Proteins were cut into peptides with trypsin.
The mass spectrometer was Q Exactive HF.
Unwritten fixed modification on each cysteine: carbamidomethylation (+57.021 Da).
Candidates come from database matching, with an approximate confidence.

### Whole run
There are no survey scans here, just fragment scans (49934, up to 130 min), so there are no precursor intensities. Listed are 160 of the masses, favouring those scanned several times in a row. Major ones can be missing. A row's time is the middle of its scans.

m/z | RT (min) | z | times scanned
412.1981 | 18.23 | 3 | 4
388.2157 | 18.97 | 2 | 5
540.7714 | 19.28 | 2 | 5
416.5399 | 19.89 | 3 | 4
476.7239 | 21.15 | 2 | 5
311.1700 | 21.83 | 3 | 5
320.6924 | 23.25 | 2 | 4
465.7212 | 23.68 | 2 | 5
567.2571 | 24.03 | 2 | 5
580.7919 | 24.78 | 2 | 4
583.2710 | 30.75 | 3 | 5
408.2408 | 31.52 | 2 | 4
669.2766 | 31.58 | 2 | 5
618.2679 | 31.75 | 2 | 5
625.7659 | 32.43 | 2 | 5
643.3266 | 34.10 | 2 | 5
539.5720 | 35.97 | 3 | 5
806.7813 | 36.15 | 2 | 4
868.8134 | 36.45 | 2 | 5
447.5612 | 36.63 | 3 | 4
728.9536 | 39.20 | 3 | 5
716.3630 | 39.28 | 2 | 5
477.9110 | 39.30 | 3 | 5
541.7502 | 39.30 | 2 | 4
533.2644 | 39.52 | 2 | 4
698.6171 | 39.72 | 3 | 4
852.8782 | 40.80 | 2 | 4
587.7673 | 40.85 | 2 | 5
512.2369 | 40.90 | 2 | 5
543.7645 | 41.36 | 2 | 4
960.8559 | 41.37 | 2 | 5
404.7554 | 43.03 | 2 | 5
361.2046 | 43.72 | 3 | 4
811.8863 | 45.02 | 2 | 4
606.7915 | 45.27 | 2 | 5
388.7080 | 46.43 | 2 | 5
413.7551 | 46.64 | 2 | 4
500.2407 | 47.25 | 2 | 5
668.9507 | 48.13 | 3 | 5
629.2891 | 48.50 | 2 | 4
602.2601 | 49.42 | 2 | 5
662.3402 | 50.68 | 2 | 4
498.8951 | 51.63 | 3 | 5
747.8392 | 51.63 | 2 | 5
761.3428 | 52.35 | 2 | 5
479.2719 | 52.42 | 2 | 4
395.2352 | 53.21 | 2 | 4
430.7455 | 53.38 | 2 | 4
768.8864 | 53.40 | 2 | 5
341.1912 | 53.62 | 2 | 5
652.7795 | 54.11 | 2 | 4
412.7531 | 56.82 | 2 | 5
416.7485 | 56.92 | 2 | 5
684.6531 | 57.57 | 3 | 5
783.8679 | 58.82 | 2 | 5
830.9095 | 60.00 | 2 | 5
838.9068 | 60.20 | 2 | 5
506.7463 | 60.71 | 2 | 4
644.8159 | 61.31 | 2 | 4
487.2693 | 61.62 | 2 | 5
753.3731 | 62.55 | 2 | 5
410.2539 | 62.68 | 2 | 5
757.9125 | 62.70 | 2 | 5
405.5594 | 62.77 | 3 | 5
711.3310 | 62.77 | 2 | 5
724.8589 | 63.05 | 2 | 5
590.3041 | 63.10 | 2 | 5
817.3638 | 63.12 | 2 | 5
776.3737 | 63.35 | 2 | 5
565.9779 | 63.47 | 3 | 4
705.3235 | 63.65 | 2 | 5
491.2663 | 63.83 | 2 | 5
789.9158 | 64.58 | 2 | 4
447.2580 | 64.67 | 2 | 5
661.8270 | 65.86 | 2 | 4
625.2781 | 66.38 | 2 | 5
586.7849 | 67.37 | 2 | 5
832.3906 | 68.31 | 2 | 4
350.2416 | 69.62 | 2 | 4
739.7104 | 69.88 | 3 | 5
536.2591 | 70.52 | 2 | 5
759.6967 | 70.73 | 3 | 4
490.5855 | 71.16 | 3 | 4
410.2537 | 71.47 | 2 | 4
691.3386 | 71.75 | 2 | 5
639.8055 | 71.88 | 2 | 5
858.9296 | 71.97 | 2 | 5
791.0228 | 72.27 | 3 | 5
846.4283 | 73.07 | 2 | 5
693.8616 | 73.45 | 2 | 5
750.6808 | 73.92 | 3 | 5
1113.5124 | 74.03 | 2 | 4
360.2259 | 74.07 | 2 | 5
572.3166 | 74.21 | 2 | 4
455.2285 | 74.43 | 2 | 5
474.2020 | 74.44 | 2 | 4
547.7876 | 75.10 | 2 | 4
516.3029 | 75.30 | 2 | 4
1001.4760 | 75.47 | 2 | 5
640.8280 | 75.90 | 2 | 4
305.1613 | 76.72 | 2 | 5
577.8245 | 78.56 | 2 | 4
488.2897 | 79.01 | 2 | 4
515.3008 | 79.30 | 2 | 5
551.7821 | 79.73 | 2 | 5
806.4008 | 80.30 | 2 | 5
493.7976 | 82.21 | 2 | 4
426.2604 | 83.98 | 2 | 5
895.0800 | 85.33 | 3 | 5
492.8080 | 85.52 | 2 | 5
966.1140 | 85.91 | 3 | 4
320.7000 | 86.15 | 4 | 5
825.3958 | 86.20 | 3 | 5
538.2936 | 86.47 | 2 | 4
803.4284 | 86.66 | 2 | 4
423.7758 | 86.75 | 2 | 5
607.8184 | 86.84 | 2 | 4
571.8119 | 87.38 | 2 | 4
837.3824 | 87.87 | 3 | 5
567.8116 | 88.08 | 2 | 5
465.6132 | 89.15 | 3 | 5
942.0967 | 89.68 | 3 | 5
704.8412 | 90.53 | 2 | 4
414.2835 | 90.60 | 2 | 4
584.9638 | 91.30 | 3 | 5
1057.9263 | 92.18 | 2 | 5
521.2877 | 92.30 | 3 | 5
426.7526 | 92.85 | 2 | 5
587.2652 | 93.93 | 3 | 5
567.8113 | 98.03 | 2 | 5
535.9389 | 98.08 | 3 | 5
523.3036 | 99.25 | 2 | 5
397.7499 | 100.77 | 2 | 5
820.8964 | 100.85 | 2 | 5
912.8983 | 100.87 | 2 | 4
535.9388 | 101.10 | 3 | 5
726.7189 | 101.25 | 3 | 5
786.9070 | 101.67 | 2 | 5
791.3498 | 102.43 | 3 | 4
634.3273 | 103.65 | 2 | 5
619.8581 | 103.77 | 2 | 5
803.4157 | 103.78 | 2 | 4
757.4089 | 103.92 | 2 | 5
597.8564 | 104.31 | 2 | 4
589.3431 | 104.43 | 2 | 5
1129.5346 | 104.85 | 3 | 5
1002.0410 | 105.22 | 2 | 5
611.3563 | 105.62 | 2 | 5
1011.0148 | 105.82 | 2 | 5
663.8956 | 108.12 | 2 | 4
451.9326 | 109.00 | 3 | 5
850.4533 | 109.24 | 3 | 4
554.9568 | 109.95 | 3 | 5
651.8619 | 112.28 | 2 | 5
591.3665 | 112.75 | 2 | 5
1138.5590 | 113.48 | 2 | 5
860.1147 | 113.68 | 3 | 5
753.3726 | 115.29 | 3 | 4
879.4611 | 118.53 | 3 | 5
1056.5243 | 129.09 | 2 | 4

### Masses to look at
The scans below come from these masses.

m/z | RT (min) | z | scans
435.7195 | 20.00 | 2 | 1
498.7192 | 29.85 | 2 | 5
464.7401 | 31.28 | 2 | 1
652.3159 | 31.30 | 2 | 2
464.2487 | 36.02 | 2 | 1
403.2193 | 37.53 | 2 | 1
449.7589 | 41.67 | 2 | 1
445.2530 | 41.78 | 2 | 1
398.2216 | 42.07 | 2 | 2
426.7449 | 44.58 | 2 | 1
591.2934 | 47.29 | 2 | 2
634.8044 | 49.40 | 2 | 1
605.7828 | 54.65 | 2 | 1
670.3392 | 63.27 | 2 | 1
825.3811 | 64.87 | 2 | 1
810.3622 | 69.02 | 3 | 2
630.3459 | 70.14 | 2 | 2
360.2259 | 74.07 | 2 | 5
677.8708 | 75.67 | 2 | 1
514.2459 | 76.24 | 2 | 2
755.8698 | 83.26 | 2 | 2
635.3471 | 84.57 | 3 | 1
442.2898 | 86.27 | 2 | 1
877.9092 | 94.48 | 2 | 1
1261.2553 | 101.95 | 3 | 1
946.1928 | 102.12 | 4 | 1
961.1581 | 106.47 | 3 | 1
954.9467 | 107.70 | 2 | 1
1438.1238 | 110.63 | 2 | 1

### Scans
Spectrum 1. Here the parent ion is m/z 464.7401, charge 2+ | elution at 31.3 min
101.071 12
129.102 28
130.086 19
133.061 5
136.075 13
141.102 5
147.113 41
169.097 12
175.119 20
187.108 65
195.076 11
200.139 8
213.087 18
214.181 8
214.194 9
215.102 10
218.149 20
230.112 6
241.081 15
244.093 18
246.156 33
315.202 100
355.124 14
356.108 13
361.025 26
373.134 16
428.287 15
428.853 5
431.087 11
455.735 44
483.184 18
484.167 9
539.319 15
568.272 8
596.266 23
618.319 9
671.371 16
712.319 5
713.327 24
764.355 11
Matched peaks:
147.113 → y1 +K
218.149 → y2 +A
315.202 → y3 +P
428.287 → y4 +L
671.371 → y6 +DQ
373.134 → b3 +QED
129.102 → y1-H2O
130.086 → y1-NH3
200.139 → y2-H2O
539.319 → y5-NH3
241.081 → b2-NH3
355.124 → b3-H2O
356.108 → b3-NH3
483.184 → b4-H2O
484.167 → b4-NH3
596.266 → b5-H2O
764.355 → b7-H2O
101.071 → a1
230.112 → a2
455.735 → parent-H2O++
141.102 → int(PA-CO)
169.097 → int(PA)
244.093 → int(DQ)
Top hit: QEDQLPAK
Confidence: near certain

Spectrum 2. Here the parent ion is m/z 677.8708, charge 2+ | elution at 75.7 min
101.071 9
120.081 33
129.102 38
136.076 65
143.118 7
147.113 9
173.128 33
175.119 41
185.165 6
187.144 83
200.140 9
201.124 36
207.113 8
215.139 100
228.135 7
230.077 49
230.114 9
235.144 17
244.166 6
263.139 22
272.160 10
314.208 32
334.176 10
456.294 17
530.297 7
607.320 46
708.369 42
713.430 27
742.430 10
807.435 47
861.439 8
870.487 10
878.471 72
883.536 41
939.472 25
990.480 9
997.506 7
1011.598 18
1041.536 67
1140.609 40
Matched peaks:
175.119 → y1 +R
607.320 → y5
708.369 → y6 +T
807.435 → y7 +V
878.471 → y8 +A
1041.536 → y9 +Y
1140.609 → y10 +V
215.139 → b2 +TI
314.208 → b3 +V
861.439 → y8-NH3
530.297 → b5-H2O
187.144 → a2
173.128 → int(VT-CO)
201.124 → int(VT)
235.144 → int(VY-CO)
263.139 → int(VY)
272.160 → int(AVT)
334.176 → int(VYA)
136.076 → Imm-Y
Top hit: TIVYAVTPTYAR
Confidence: near certain

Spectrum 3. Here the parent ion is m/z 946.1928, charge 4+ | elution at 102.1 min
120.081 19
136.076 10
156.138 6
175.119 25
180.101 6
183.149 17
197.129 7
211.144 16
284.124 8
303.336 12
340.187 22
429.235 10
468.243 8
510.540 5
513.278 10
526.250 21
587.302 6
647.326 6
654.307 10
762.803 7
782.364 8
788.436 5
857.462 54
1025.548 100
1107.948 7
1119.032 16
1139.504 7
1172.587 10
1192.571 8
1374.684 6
Matched peaks:
175.119 → y1 +R
647.326 → y5
857.462 → y7 +PI
429.235 → y7++
1025.548 → y9 +PA
513.278 → y9++
1172.587 → y10 +M[+15.9949]
284.124 → b3 +ADP
526.250 → b5 +LE
654.307 → b6 +Q
782.364 → b8 +GA
1139.504 → b12
183.149 → int(PL-CO)
211.144 → int(PL)
340.187 → int(PLE)
468.243 → int(PLEQ)
120.081 → Imm-F
136.076 → Imm-Y
Top hit: ADPLEQGAGDQGLM[+15.9949]FGYATNETDVLM[+15.9949]PAPITYAHR
Confidence: very likely

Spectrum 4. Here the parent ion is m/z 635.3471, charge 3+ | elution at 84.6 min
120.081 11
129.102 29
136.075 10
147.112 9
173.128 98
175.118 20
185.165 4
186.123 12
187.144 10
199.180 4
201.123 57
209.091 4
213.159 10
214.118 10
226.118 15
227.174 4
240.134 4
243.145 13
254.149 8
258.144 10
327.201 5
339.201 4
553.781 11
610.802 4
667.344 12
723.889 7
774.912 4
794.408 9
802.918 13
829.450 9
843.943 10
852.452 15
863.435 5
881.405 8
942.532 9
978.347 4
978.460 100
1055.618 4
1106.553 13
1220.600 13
Matched peaks:
175.118 → y1 +R
881.405 → y8
978.460 → y9 +P
1106.553 → y10 +K
553.781 → y10++
1220.600 → y11 +N
610.802 → y11++
667.344 → y12++ +L
723.889 → y13++ +L
802.918 → y15++ +GT
852.452 → y16++ +V
201.123 → b2 +TV
794.408 → y15-NH3++
843.943 → y16-NH3++
339.201 → b4-H2O
173.128 → a2
199.180 → int(LL-CO)
227.174 → int(LL)
240.134 → int(VGT-H2O)
243.145 → int(NK)
258.144 → int(VGT)
136.075 → Imm-Y
Top hit: TVVGTLLNKPGGYISNDR
Confidence: near certain

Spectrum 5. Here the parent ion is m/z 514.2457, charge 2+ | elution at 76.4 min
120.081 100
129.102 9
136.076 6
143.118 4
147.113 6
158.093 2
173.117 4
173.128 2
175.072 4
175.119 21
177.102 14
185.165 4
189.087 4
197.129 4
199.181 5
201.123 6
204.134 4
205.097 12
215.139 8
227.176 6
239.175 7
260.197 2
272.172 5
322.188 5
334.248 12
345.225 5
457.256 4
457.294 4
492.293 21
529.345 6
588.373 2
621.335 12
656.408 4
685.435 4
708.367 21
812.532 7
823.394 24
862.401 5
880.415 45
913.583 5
Matched peaks:
175.119 → y1 +R
322.188 → y2 +F
492.293 → y4 +GL
621.335 → y5 +E
708.367 → y6 +S
823.394 → y7 +N[+0.9840]
880.415 → y8 +G
205.097 → b2 +FG
158.093 → y1-NH3
862.401 → y8-H2O
177.102 → a2
120.081 → Imm-F
Top hit: FGN[+0.9840]SEGLFR
Confidence: near certain

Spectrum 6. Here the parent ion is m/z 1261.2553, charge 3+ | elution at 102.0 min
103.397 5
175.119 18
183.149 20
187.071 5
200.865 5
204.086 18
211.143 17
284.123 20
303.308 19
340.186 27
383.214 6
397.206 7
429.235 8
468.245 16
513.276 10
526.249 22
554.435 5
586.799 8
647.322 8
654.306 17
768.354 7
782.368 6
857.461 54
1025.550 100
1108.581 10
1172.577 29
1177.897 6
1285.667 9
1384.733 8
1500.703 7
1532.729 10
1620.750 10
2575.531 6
Same neutral mass as scan 3, in a different charge state and at about the same time. Shared peaks include that scan's b8, y1, y5, y7, y7++, y9, y9++ and y10.
Matched peaks:
175.119 → y1 +R
383.214 → y3 +AH
647.322 → y5 +TY
857.461 → y7 +PI
429.235 → y7++
1025.550 → y9 +PA
513.276 → y9++
1172.577 → y10 +M[+15.9949]
586.799 → y10++
1285.667 → y11 +L
1384.733 → y12 +V
1500.703 → y27++
187.071 → b2 +AD
284.123 → b3 +P
397.206 → b4 +L
526.249 → b5 +E
654.306 → b6 +Q
782.368 → b8 +GA
1108.581 → y10-CH4SO
183.149 → int(PL-CO)
211.143 → int(PL)
340.186 → int(PLE)
468.245 → int(PLEQ)
Top hit: ADPLEQGAGDQGLM[+15.9949]FGYATNETDVLM[+15.9949]PAPITYAHR
Confidence: very likely

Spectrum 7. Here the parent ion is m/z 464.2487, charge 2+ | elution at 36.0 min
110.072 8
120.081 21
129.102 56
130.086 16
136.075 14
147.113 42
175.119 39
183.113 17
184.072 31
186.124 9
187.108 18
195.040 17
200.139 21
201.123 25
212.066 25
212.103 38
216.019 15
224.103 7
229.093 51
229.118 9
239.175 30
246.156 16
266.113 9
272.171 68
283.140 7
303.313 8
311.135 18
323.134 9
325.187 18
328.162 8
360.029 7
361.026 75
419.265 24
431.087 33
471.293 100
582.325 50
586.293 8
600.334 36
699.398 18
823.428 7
Matched peaks:
147.113 → y1 +K
471.293 → y4 +PNI
600.334 → y5 +E
699.398 → y6 +V
229.093 → b2 +NN
328.162 → b3 +V
129.102 → y1-H2O
130.086 → y1-NH3
582.325 → y5-H2O
212.066 → b2-NH3
311.135 → b3-NH3
325.187 → int(PNI)
Top hit: NNVEPNIK
Confidence: near certain

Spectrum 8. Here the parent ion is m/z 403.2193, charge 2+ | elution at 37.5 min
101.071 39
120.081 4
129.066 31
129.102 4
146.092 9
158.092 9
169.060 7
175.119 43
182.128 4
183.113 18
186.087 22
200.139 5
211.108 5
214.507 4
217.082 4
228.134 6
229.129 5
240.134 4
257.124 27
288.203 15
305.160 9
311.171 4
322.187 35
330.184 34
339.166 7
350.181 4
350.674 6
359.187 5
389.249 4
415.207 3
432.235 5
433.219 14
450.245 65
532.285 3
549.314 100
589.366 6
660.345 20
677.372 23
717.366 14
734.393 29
Matched peaks:
175.119 → y1 +R
322.187 → y2 +F
450.245 → y3 +Q
549.314 → y4 +V
677.372 → y5 +Q
734.393 → y6 +G
129.066 → b2 +AG
257.124 → b3 +Q
158.092 → y1-NH3
305.160 → y2-NH3
432.235 → y3-H2O
433.219 → y3-NH3
532.285 → y4-NH3
660.345 → y5-NH3
717.366 → y6-NH3
359.187 → y6-NH3++
339.166 → b4-NH3
101.071 → a2
229.129 → a3
186.087 → int(GQ)
200.139 → int(QV-CO)
228.134 → int(QV)
120.081 → Imm-F
Top hit: AGQVQFR
Confidence: near certain

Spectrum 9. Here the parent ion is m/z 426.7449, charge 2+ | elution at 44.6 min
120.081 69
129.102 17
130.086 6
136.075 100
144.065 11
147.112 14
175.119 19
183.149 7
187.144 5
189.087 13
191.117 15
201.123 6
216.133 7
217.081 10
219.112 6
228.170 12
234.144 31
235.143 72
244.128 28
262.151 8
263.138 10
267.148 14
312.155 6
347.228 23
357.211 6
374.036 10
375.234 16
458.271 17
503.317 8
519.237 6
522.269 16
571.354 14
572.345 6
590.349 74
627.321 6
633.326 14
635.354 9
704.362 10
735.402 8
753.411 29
Matched peaks:
147.112 → y1 +K
234.144 → y2 +S
347.228 → y3 +L
503.317 → y5 +GV
590.349 → y6 +S
753.411 → y7 +Y
263.138 → b2 +VY
129.102 → y1-H2O
130.086 → y1-NH3
216.133 → y2-H2O
735.402 → y7-H2O
235.143 → a2
201.123 → int(LS)
244.128 → int(SGV)
357.211 → int(SGVL)
136.075 → Imm-Y
Top hit: VYSGVLSK
Confidence: near certain

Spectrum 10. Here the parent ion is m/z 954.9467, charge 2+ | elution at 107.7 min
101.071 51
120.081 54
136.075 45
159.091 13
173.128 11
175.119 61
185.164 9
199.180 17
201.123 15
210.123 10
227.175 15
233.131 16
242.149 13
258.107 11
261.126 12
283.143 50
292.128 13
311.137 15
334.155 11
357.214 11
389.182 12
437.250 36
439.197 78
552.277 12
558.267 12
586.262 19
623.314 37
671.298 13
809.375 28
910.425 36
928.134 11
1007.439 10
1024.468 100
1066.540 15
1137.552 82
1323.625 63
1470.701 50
Matched peaks:
175.119 → y1 +R
437.250 → y3 +VY
552.277 → y4 +D
623.314 → y5 +A
809.375 → y7 +AD
910.425 → y8 +T
1024.468 → y9 +N
1137.552 → y10 +I
1323.625 → y11 +W
1470.701 → y12 +F
311.137 → b2 +FY
439.197 → b3 +Q
586.262 → b4 +F
1007.439 → y9-NH3
283.143 → a2
558.267 → a4
258.107 → int(ADA)
292.128 → int(YQ)
334.155 → int(FW)
101.071 → Imm-Q
120.081 → Imm-F
136.075 → Imm-Y
159.091 → Imm-W
Top hit: FYQFWINTADADVYR
Confidence: near certain

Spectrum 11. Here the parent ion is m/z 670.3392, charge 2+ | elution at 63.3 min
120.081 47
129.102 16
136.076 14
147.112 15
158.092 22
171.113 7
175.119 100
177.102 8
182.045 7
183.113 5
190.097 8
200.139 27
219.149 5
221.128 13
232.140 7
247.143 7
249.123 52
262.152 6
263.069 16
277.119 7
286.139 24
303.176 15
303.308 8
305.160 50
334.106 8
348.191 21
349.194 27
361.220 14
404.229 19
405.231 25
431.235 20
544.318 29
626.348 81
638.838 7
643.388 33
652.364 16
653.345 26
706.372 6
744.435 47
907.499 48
Matched peaks:
175.119 → y1 +R
232.140 → y2 +G
303.176 → y3 +A
431.235 → y4 +Q
544.318 → y5 +L
643.388 → y6 +V
744.435 → y7 +T
907.499 → y8 +Y
171.113 → b2 +VA
286.139 → b3 +D
158.092 → y1-NH3
263.069 → int(DM[+15.9949])
334.106 → int(ADM[+15.9949])
136.076 → Imm-Y
Top hit: VADM[+15.9949]YTVLQAGR
Confidence: near certain

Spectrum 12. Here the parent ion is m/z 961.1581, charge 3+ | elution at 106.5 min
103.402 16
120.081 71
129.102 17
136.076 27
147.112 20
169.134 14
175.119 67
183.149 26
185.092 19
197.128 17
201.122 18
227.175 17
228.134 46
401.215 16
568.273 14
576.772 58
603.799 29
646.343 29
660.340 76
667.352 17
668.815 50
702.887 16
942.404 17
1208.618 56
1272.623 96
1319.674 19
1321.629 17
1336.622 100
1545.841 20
Matched peaks:
175.119 → y1 +R
942.404 → y8
576.772 → y10++ +PI
1336.622 → y12 +PS
668.815 → y12++
228.134 → b2 +VQ
603.799 → b11++
1319.674 → b12 +L
660.340 → b12++
1545.841 → b14 +LL
185.092 → int(PS)
201.122 → int(IS)
227.175 → int(LL)
Top hit: VQQMIHP[+15.9949]GVEALLLPSPISVEM[+31.9898]SAMR
Confidence: long shot
Not ruled out: VQQM[+15.9949]IHPGVEALLLPSPISVEM[+31.9898]SAMR (long shot)
The peaks do not settle the modification site.

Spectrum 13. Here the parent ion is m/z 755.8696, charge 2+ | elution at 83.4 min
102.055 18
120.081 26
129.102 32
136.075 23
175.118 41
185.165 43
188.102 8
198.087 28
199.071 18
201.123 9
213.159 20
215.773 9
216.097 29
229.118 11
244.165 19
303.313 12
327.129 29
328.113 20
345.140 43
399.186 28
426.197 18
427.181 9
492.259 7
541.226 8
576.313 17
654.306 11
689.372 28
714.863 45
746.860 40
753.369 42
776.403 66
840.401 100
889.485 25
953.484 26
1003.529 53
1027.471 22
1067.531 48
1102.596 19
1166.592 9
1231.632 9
Matched peaks:
175.118 → y1 +R
492.259 → y4 +GM[+15.9949]I
753.369 → y7 +GGF
840.401 → y8 +S
953.484 → y9 +L
1067.531 → y10 +N
1166.592 → y11 +V
216.097 → b2 +QS
345.140 → b3 +E
689.372 → y7-CH4SO
776.403 → y8-CH4SO
889.485 → y9-CH4SO
1003.529 → y10-CH4SO
1102.596 → y11-CH4SO
1231.632 → y12-CH4SO
198.087 → b2-H2O
199.071 → b2-NH3
327.129 → b3-H2O
328.113 → b3-NH3
426.197 → b4-H2O
427.181 → b4-NH3
541.226 → b5-NH3
654.306 → b6-NH3
188.102 → a2
746.860 → parent-H2O++
201.123 → int(LS)
229.118 → int(EV)
102.055 → Imm-E
120.081 → Imm-F
Top hit: QSEVNLSGGFGM[+15.9949]IR
Confidence: near certain

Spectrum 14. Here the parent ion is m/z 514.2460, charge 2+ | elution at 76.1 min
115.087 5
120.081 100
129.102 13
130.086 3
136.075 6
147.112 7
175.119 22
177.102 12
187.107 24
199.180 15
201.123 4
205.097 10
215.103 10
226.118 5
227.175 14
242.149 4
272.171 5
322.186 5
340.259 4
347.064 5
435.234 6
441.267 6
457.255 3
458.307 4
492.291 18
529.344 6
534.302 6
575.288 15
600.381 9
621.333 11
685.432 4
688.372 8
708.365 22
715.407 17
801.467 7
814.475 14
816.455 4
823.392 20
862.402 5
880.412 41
Same precursor as scan 5 and at about the same time. Recurring here: scan 5's b2, y1, y2, y4, y5, y6, y7 and y8.
Matched peaks:
175.119 → y1 +R
322.186 → y2 +F
492.291 → y4 +GL
621.333 → y5 +E
708.365 → y6 +S
823.392 → y7 +N[+0.9840]
880.412 → y8 +G
205.097 → b2 +FG
862.402 → y8-H2O
177.102 → a2
120.081 → Imm-F
Top hit: FGN[+0.9840]SEGLFR
Confidence: near certain

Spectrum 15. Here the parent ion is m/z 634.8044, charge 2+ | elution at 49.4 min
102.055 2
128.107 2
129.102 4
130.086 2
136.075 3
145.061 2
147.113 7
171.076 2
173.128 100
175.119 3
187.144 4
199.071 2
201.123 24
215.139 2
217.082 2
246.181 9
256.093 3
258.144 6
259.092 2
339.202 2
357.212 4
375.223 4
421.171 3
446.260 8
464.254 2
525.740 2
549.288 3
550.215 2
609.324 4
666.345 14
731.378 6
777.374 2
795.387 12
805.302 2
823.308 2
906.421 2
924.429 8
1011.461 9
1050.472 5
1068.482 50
Matched peaks:
147.113 → y1 +K
246.181 → y2 +V
375.223 → y3 +E
446.260 → y4 +A
609.324 → y5 +Y
666.345 → y6 +G
795.387 → y7 +E
924.429 → y8 +E
1011.461 → y9 +S
1068.482 → y10 +G
201.123 → b2 +SL
258.144 → b3 +G
129.102 → y1-H2O
130.086 → y1-NH3
357.212 → y3-H2O
777.374 → y7-H2O
906.421 → y8-H2O
1050.472 → y10-H2O
525.740 → y10-H2O++
173.128 → a2
145.061 → int(GS)
199.071 → int(SE-H2O)
217.082 → int(SE)
259.092 → int(EE)
421.171 → int(EGYA)
102.055 → Imm-E
136.075 → Imm-Y
Top hit: SLGSEEGYAEVK
Confidence: near certain

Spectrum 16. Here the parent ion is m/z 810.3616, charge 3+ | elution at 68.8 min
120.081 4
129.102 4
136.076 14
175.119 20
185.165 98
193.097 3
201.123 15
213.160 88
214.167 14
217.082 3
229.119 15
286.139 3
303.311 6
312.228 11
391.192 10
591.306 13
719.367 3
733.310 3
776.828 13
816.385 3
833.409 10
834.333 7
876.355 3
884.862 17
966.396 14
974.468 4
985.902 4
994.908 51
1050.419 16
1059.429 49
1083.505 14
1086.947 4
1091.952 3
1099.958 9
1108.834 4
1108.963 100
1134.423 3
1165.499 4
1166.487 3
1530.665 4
Matched peaks:
175.119 → y1 +R
391.192 → y3 +SE
591.306 → y5 +SL
719.367 → y6 +Q
833.409 → y7 +N
1083.505 → y9 +SY
733.310 → y13++
776.828 → y14++ +S
834.333 → y15++ +D
884.862 → y16++ +T
966.396 → y17++ +Y
994.908 → y18++ +G
1059.429 → y19++ +E
1108.963 → y20++ +V
1165.499 → y21++ +I
213.160 → b2 +VI
312.228 → b3 +V
816.385 → y7-NH3
876.355 → y16-NH3++
985.902 → y18-H2O++
1050.419 → y19-H2O++
1099.958 → y20-H2O++
185.165 → a2
201.123 → int(SL)
217.082 → int(TD)
229.119 → int(VE)
286.139 → int(VEG)
136.076 → Imm-Y
Top hit: VIVEGYTDSTGSDSYNQSLSER with a sodium ion in place of a proton (+21.982 Da); the site is not settled
Confidence: very likely

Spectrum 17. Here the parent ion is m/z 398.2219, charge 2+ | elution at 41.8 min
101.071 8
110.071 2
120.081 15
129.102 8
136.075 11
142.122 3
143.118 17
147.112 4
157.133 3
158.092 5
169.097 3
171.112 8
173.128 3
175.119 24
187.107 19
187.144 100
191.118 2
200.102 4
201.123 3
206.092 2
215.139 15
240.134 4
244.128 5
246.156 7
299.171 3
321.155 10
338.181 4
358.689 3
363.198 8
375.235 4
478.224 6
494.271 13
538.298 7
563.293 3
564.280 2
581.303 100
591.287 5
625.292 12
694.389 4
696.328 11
Matched peaks:
175.119 → y1 +R
338.181 → y2 +Y
494.271 → y4 +GV
581.303 → y5 +S
694.389 → y6 +L
215.139 → b2 +TL
158.092 → y1-NH3
321.155 → y2-NH3
563.293 → y5-H2O
564.280 → y5-NH3
187.144 → a2
173.128 → int(LS-CO)
201.123 → int(LS)
244.128 → int(SGV)
136.075 → Imm-Y
Top hit: TLSGVYR
Confidence: near certain

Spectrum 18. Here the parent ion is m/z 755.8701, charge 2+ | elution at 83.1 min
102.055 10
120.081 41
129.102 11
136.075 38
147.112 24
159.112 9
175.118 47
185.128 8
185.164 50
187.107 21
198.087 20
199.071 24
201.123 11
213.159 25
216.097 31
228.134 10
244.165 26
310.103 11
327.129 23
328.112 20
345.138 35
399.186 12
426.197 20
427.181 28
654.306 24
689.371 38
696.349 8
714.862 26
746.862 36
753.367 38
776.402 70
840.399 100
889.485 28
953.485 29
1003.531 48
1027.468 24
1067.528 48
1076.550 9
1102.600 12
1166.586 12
Same precursor as scan 13 and at about the same time. The peaks in common include that scan's b2, b3, y1, y7, y8, y9, y10 and y11.
Matched peaks:
175.118 → y1 +R
696.349 → y6
753.367 → y7 +G
840.399 → y8 +S
953.485 → y9 +L
1067.528 → y10 +N
1166.586 → y11 +V
216.097 → b2 +QS
345.138 → b3 +E
689.371 → y7-CH4SO
776.402 → y8-CH4SO
889.485 → y9-CH4SO
1003.531 → y10-CH4SO
1102.600 → y11-CH4SO
198.087 → b2-H2O
199.071 → b2-NH3
327.129 → b3-H2O
328.112 → b3-NH3
426.197 → b4-H2O
427.181 → b4-NH3
654.306 → b6-NH3
746.862 → parent-H2O++
201.123 → int(LS)
228.134 → int(NL)
102.055 → Imm-E
120.081 → Imm-F
Top hit: QSEVNLSGGFGM[+15.9949]IR
Confidence: near certain

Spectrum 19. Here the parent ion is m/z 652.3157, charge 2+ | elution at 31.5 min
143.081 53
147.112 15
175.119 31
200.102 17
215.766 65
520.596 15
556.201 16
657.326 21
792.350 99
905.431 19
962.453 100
Matched peaks:
175.119 → y1 +R
792.350 → y7
905.431 → y8 +I
962.453 → y9 +G
143.081 → b2 +AA
200.102 → int(AQ)
Top hit: AAAQGISNEDATR
Confidence: very likely

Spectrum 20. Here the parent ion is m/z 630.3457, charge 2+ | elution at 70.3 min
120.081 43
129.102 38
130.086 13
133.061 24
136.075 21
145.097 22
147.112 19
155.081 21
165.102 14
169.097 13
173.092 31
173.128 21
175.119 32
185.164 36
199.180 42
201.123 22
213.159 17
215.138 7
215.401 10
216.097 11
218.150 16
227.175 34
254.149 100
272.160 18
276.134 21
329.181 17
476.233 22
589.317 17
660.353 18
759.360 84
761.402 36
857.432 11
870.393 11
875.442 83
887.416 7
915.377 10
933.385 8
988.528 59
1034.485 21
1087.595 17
Matched peaks:
147.112 → y1 +K
218.150 → y2 +A
476.233 → y4 +EE
589.317 → y5 +I
660.353 → y6 +A
761.402 → y7 +T
875.442 → y8 +N
988.528 → y9 +I
1087.595 → y10 +V
173.092 → b2 +AT
272.160 → b3 +V
129.102 → y1-H2O
130.086 → y1-NH3
201.123 → y2-NH3
329.181 → y3-H2O
857.432 → y8-H2O
155.081 → b2-H2O
254.149 → b3-H2O
145.097 → a2
185.164 → int(VI-CO)
213.159 → int(VI)
216.097 → int(NT)
Top hit: ATVINTAIEEAK
Confidence: near certain

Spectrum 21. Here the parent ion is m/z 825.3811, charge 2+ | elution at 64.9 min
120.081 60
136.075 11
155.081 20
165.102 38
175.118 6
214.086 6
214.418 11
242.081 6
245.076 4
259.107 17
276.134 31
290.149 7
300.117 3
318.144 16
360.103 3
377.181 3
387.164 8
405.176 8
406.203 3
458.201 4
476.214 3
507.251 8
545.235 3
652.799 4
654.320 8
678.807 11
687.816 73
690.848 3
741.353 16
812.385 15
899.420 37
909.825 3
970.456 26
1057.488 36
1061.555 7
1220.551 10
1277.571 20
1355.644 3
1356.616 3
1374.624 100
Matched peaks:
175.118 → y1 +R
406.203 → y4 +SGS
507.251 → y5 +T
654.320 → y6 +F
741.353 → y7 +S
812.385 → y8 +A
899.420 → y9 +S
970.456 → y10 +A
1057.488 → y11 +S
1220.551 → y12 +Y
1277.571 → y13 +G
1374.624 → y14 +P
687.816 → y14++
276.134 → b2 +FQ
1356.616 → y14-H2O
678.807 → y14-H2O++
259.107 → b2-NH3
155.081 → int(PG)
318.144 → int(PGY)
405.176 → int(PGYS)
476.214 → int(PGYSA)
120.081 → Imm-F
136.075 → Imm-Y
Top hit: FQPGYSASASFTSGSR
Confidence: near certain

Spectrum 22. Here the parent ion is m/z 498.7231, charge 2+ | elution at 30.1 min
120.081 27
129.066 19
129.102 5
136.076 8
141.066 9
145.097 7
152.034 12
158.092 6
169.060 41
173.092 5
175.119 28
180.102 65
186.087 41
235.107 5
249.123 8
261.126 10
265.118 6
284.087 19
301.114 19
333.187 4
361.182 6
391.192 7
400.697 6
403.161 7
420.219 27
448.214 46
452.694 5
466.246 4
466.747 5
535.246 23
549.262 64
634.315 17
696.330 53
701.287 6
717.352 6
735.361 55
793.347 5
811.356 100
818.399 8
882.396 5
Matched peaks:
175.119 → y1 +R
391.192 → y3 +SE
448.214 → y4 +G
549.262 → y5 +T
696.330 → y6 +F
811.356 → y7 +D
186.087 → b2 +GQ
301.114 → b3 +D
793.347 → y7-H2O
169.060 → b2-NH3
284.087 → b3-NH3
158.092 → a2
249.123 → int(FT)
120.081 → Imm-F
Top hit: GQDFTGSER
Confidence: near certain

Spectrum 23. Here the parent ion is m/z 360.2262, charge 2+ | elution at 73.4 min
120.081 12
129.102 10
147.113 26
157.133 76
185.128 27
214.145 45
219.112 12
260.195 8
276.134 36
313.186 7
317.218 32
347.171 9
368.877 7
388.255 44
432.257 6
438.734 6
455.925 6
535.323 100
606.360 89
Matched peaks:
147.113 → y1 +K
260.195 → y2 +L
317.218 → y3 +G
388.255 → y4 +A
535.323 → y5 +F
606.360 → y6 +A
185.128 → b2 +LA
129.102 → y1-H2O
157.133 → a2
219.112 → int(AF)
276.134 → int(FAG)
347.171 → int(AFAG)
120.081 → Imm-F
Top hit: LAFAGLK
Confidence: near certain

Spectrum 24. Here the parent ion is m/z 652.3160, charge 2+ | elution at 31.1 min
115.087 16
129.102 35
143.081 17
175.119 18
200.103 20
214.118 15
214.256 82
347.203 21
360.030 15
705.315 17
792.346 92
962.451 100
Same precursor as scan 19 and at about the same time. Shared peaks include that scan's b2, y1, y7 and y9.
Matched peaks:
175.119 → y1 +R
347.203 → y3 +AT
705.315 → y6 +NED
792.346 → y7 +S
962.451 → y9 +GI
143.081 → b2 +AA
214.118 → b3 +A
115.087 → a2
200.103 → int(AQ)
Top hit: AAAQGISNEDATR
Confidence: near certain

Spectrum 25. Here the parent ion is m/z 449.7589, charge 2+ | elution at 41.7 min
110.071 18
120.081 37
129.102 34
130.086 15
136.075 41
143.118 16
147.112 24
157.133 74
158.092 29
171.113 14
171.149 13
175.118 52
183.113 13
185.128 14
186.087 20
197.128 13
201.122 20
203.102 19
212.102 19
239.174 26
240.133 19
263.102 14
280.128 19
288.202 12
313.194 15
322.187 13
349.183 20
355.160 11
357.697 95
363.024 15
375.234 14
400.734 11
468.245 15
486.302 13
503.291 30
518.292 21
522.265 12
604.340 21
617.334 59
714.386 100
Matched peaks:
175.118 → y1 +R
288.202 → y2 +L
375.234 → y3 +S
503.291 → y4 +Q
617.334 → y5 +N
714.386 → y6 +P
357.697 → y6++
185.128 → b2 +AL
158.092 → y1-NH3
349.183 → y6-NH3++
157.133 → a2
183.113 → int(SL-H2O)
201.122 → int(SL)
212.102 → int(PN)
Top hit: ALPNQSLR
Confidence: very likely

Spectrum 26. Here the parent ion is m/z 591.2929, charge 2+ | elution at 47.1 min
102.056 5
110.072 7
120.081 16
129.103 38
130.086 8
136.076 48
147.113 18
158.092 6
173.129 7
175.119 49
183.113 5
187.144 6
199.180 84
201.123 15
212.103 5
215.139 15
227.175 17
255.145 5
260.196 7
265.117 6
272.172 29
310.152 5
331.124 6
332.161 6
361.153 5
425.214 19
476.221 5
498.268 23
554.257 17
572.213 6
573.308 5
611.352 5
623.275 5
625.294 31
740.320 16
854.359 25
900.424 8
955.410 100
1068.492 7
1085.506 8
Matched peaks:
175.119 → y1 +R
425.214 → y3 +SY
554.257 → y4 +E
625.294 → y5 +A
740.320 → y6 +D
854.359 → y7 +N
955.410 → y8 +T
1068.492 → y9 +I
227.175 → b2 +LI
158.092 → y1-NH3
199.180 → a2
187.144 → int(IT-CO)
215.139 → int(IT)
331.124 → int(TND)
102.056 → Imm-E
136.076 → Imm-Y
Top hit: LITNDAESYR
Confidence: near certain

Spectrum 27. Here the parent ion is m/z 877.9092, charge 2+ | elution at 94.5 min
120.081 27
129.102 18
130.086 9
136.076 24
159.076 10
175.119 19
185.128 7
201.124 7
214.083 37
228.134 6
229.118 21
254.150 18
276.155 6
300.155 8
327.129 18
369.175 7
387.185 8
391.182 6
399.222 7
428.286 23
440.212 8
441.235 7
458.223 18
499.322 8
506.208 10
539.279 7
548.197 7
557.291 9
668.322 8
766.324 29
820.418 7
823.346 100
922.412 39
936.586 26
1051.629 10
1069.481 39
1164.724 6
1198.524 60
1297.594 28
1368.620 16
Matched peaks:
276.155 → y2 +EK
391.182 → y3 +D
506.208 → y4 +D
766.324 → y6 +PY
823.346 → y7 +G
922.412 → y8 +V
1069.481 → y9 +F
1198.524 → y10 +E
1297.594 → y11 +V
1368.620 → y12 +A
159.076 → b2 +GT
387.185 → b4 +LD
458.223 → b5 +A
557.291 → b6 +V
129.102 → y1-H2O
130.086 → y1-NH3
254.150 → b3-H2O
369.175 → b4-H2O
440.212 → b5-H2O
539.279 → b6-H2O
668.322 → b7-H2O
201.124 → int(LD-CO)
229.118 → int(LD)
300.155 → int(LDA)
399.222 → int(LDAV)
120.081 → Imm-F
136.076 → Imm-Y
Top hit: GTLDAVEFVGPYDDEK
Confidence: near certain

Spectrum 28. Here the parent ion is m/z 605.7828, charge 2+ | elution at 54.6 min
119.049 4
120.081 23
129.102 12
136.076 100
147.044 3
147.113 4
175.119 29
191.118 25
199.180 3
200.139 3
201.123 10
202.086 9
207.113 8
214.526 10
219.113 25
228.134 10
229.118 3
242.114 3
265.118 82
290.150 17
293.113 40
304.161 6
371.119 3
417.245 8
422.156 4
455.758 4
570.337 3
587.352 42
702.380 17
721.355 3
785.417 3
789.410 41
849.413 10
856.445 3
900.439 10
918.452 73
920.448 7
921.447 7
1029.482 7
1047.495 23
Matched peaks:
175.119 → y1 +R
304.161 → y2 +E
417.245 → y3 +L
587.352 → y5 +GL
702.380 → y6 +D
789.410 → y7 +S
918.452 → y8 +E
1047.495 → y9 +E
293.113 → b2 +YE
422.156 → b3 +E
900.439 → y8-H2O
1029.482 → y9-H2O
265.118 → a2
136.076 → Imm-Y
Top hit: YEESDGLLER
Confidence: near certain

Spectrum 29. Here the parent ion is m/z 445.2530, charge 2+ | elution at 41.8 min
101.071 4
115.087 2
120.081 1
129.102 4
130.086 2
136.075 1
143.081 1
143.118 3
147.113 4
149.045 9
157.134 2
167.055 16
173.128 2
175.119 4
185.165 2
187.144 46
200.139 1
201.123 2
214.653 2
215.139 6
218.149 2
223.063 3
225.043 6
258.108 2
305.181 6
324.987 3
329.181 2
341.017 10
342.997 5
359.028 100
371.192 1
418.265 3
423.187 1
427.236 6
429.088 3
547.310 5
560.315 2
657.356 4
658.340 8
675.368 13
Matched peaks:
147.113 → y1 +K
218.149 → y2 +A
305.181 → y3 +S
418.265 → y4 +L
547.310 → y5 +E
675.368 → y6 +Q
215.139 → b2 +TL
129.102 → y1-H2O
130.086 → y1-NH3
200.139 → y2-H2O
201.123 → y2-NH3
657.356 → y6-H2O
658.340 → y6-NH3
329.181 → y6-H2O++
187.144 → a2
371.192 → int(LQE)
101.071 → Imm-Q
Top hit: TLQELSAK
Confidence: near certain

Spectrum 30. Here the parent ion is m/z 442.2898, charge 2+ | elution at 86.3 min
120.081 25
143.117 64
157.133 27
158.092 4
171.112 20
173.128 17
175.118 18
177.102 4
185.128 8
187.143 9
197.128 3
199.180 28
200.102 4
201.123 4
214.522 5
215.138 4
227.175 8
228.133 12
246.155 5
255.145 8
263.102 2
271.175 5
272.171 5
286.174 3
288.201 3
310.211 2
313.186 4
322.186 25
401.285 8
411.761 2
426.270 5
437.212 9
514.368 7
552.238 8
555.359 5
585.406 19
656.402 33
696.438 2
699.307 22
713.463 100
Matched peaks:
175.118 → y1 +R
288.201 → y2 +L
401.285 → y3 +L
514.368 → y4 +I
585.406 → y5 +A
713.463 → y7 +GA
171.112 → b2 +AV
228.133 → b3 +G
158.092 → y1-NH3
271.175 → y2-NH3
696.438 → y7-NH3
143.117 → a2
157.133 → int(AI-CO)
185.128 → int(AI)
199.180 → int(IL-CO)
200.102 → int(GAA)
227.175 → int(IL)
313.186 → int(GAAI)
Top hit: AVGAAILLR
Confidence: toss-up
Not ruled out: AVGAALLLR (toss-up)
The I/L forms fit the peaks equally well.

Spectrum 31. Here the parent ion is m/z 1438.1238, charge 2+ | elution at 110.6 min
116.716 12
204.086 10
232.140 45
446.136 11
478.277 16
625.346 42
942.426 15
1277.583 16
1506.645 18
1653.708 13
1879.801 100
Matched peaks:
232.140 → y2 +GR
478.277 → y4 +FV
625.346 → y5 +F
942.426 → y8 +SDD
1277.583 → y11 +TAY
1506.645 → y14 +GGD
1653.708 → y15 +F
1879.801 → y17 +PE
Top hit: DALGYTDM[+15.9949]LPEFGGDTAYSDDFFVGR
Confidence: very likely

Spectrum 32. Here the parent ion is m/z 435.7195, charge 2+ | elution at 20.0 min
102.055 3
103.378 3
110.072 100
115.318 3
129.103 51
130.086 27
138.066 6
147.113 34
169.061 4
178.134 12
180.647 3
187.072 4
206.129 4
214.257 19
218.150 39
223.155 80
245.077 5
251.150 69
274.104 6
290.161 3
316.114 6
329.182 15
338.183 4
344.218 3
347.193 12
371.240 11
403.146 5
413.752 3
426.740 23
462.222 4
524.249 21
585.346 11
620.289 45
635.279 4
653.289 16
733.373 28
Matched peaks:
147.113 → y1 +K
218.150 → y2 +A
347.193 → y3 +E
462.222 → y4 +D
620.289 → y6 +SA
733.373 → y7 +L
251.150 → b2 +HL
338.183 → b3 +S
524.249 → b5 +AD
653.289 → b6 +E
129.103 → y1-H2O
130.086 → y1-NH3
329.182 → y3-H2O
635.279 → b6-H2O
223.155 → a2
187.072 → int(AD)
245.077 → int(DE)
274.104 → int(SAD)
316.114 → int(ADE)
403.146 → int(SADE)
102.055 → Imm-E
110.072 → Imm-H
Top hit: HLSADEAK
Confidence: near certain

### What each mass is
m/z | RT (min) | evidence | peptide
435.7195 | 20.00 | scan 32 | HLSADEAK
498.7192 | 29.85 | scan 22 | GQDFTGSER
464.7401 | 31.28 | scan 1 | QEDQLPAK
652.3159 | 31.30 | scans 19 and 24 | AAAQGISNEDATR
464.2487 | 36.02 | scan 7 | NNVEPNIK
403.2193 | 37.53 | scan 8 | AGQVQFR
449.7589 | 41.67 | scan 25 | ALPNQSLR
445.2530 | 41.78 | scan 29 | TLQELSAK
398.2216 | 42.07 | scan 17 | TLSGVYR
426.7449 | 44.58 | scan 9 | VYSGVLSK
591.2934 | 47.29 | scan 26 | LITNDAESYR
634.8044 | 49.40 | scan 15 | SLGSEEGYAEVK
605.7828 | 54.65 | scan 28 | YEESDGLLER
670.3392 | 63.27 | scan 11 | VADM[+15.9949]YTVLQAGR
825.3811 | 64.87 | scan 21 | FQPGYSASASFTSGSR
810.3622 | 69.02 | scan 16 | VIVEGYTDSTGSDSYNQSLSER plus a sodium ion in place of a proton (+21.982 Da), site not determined
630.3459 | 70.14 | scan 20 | ATVINTAIEEAK
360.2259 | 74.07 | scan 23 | LAFAGLK
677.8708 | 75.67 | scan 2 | TIVYAVTPTYAR
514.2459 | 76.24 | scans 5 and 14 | FGN[+0.9840]SEGLFR
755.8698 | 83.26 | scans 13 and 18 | QSEVNLSGGFGM[+15.9949]IR
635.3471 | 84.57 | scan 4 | TVVGTLLNKPGGYISNDR
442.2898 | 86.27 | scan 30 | AVGAAILLR (I or L uncertain)
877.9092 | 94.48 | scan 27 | GTLDAVEFVGPYDDEK
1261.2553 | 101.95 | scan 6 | ADPLEQGAGDQGLM[+15.9949]FGYATNETDVLM[+15.9949]PAPITYAHR
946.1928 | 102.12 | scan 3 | ADPLEQGAGDQGLM[+15.9949]FGYATNETDVLM[+15.9949]PAPITYAHR
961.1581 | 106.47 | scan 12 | VQQMIHP[+15.9949]GVEALLLPSPISVEM[+31.9898]SAMR (only a guess)
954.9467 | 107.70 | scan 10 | FYQFWINTADADVYR
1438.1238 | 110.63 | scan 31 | DALGYTDM[+15.9949]LPEFGGDTAYSDDFFVGR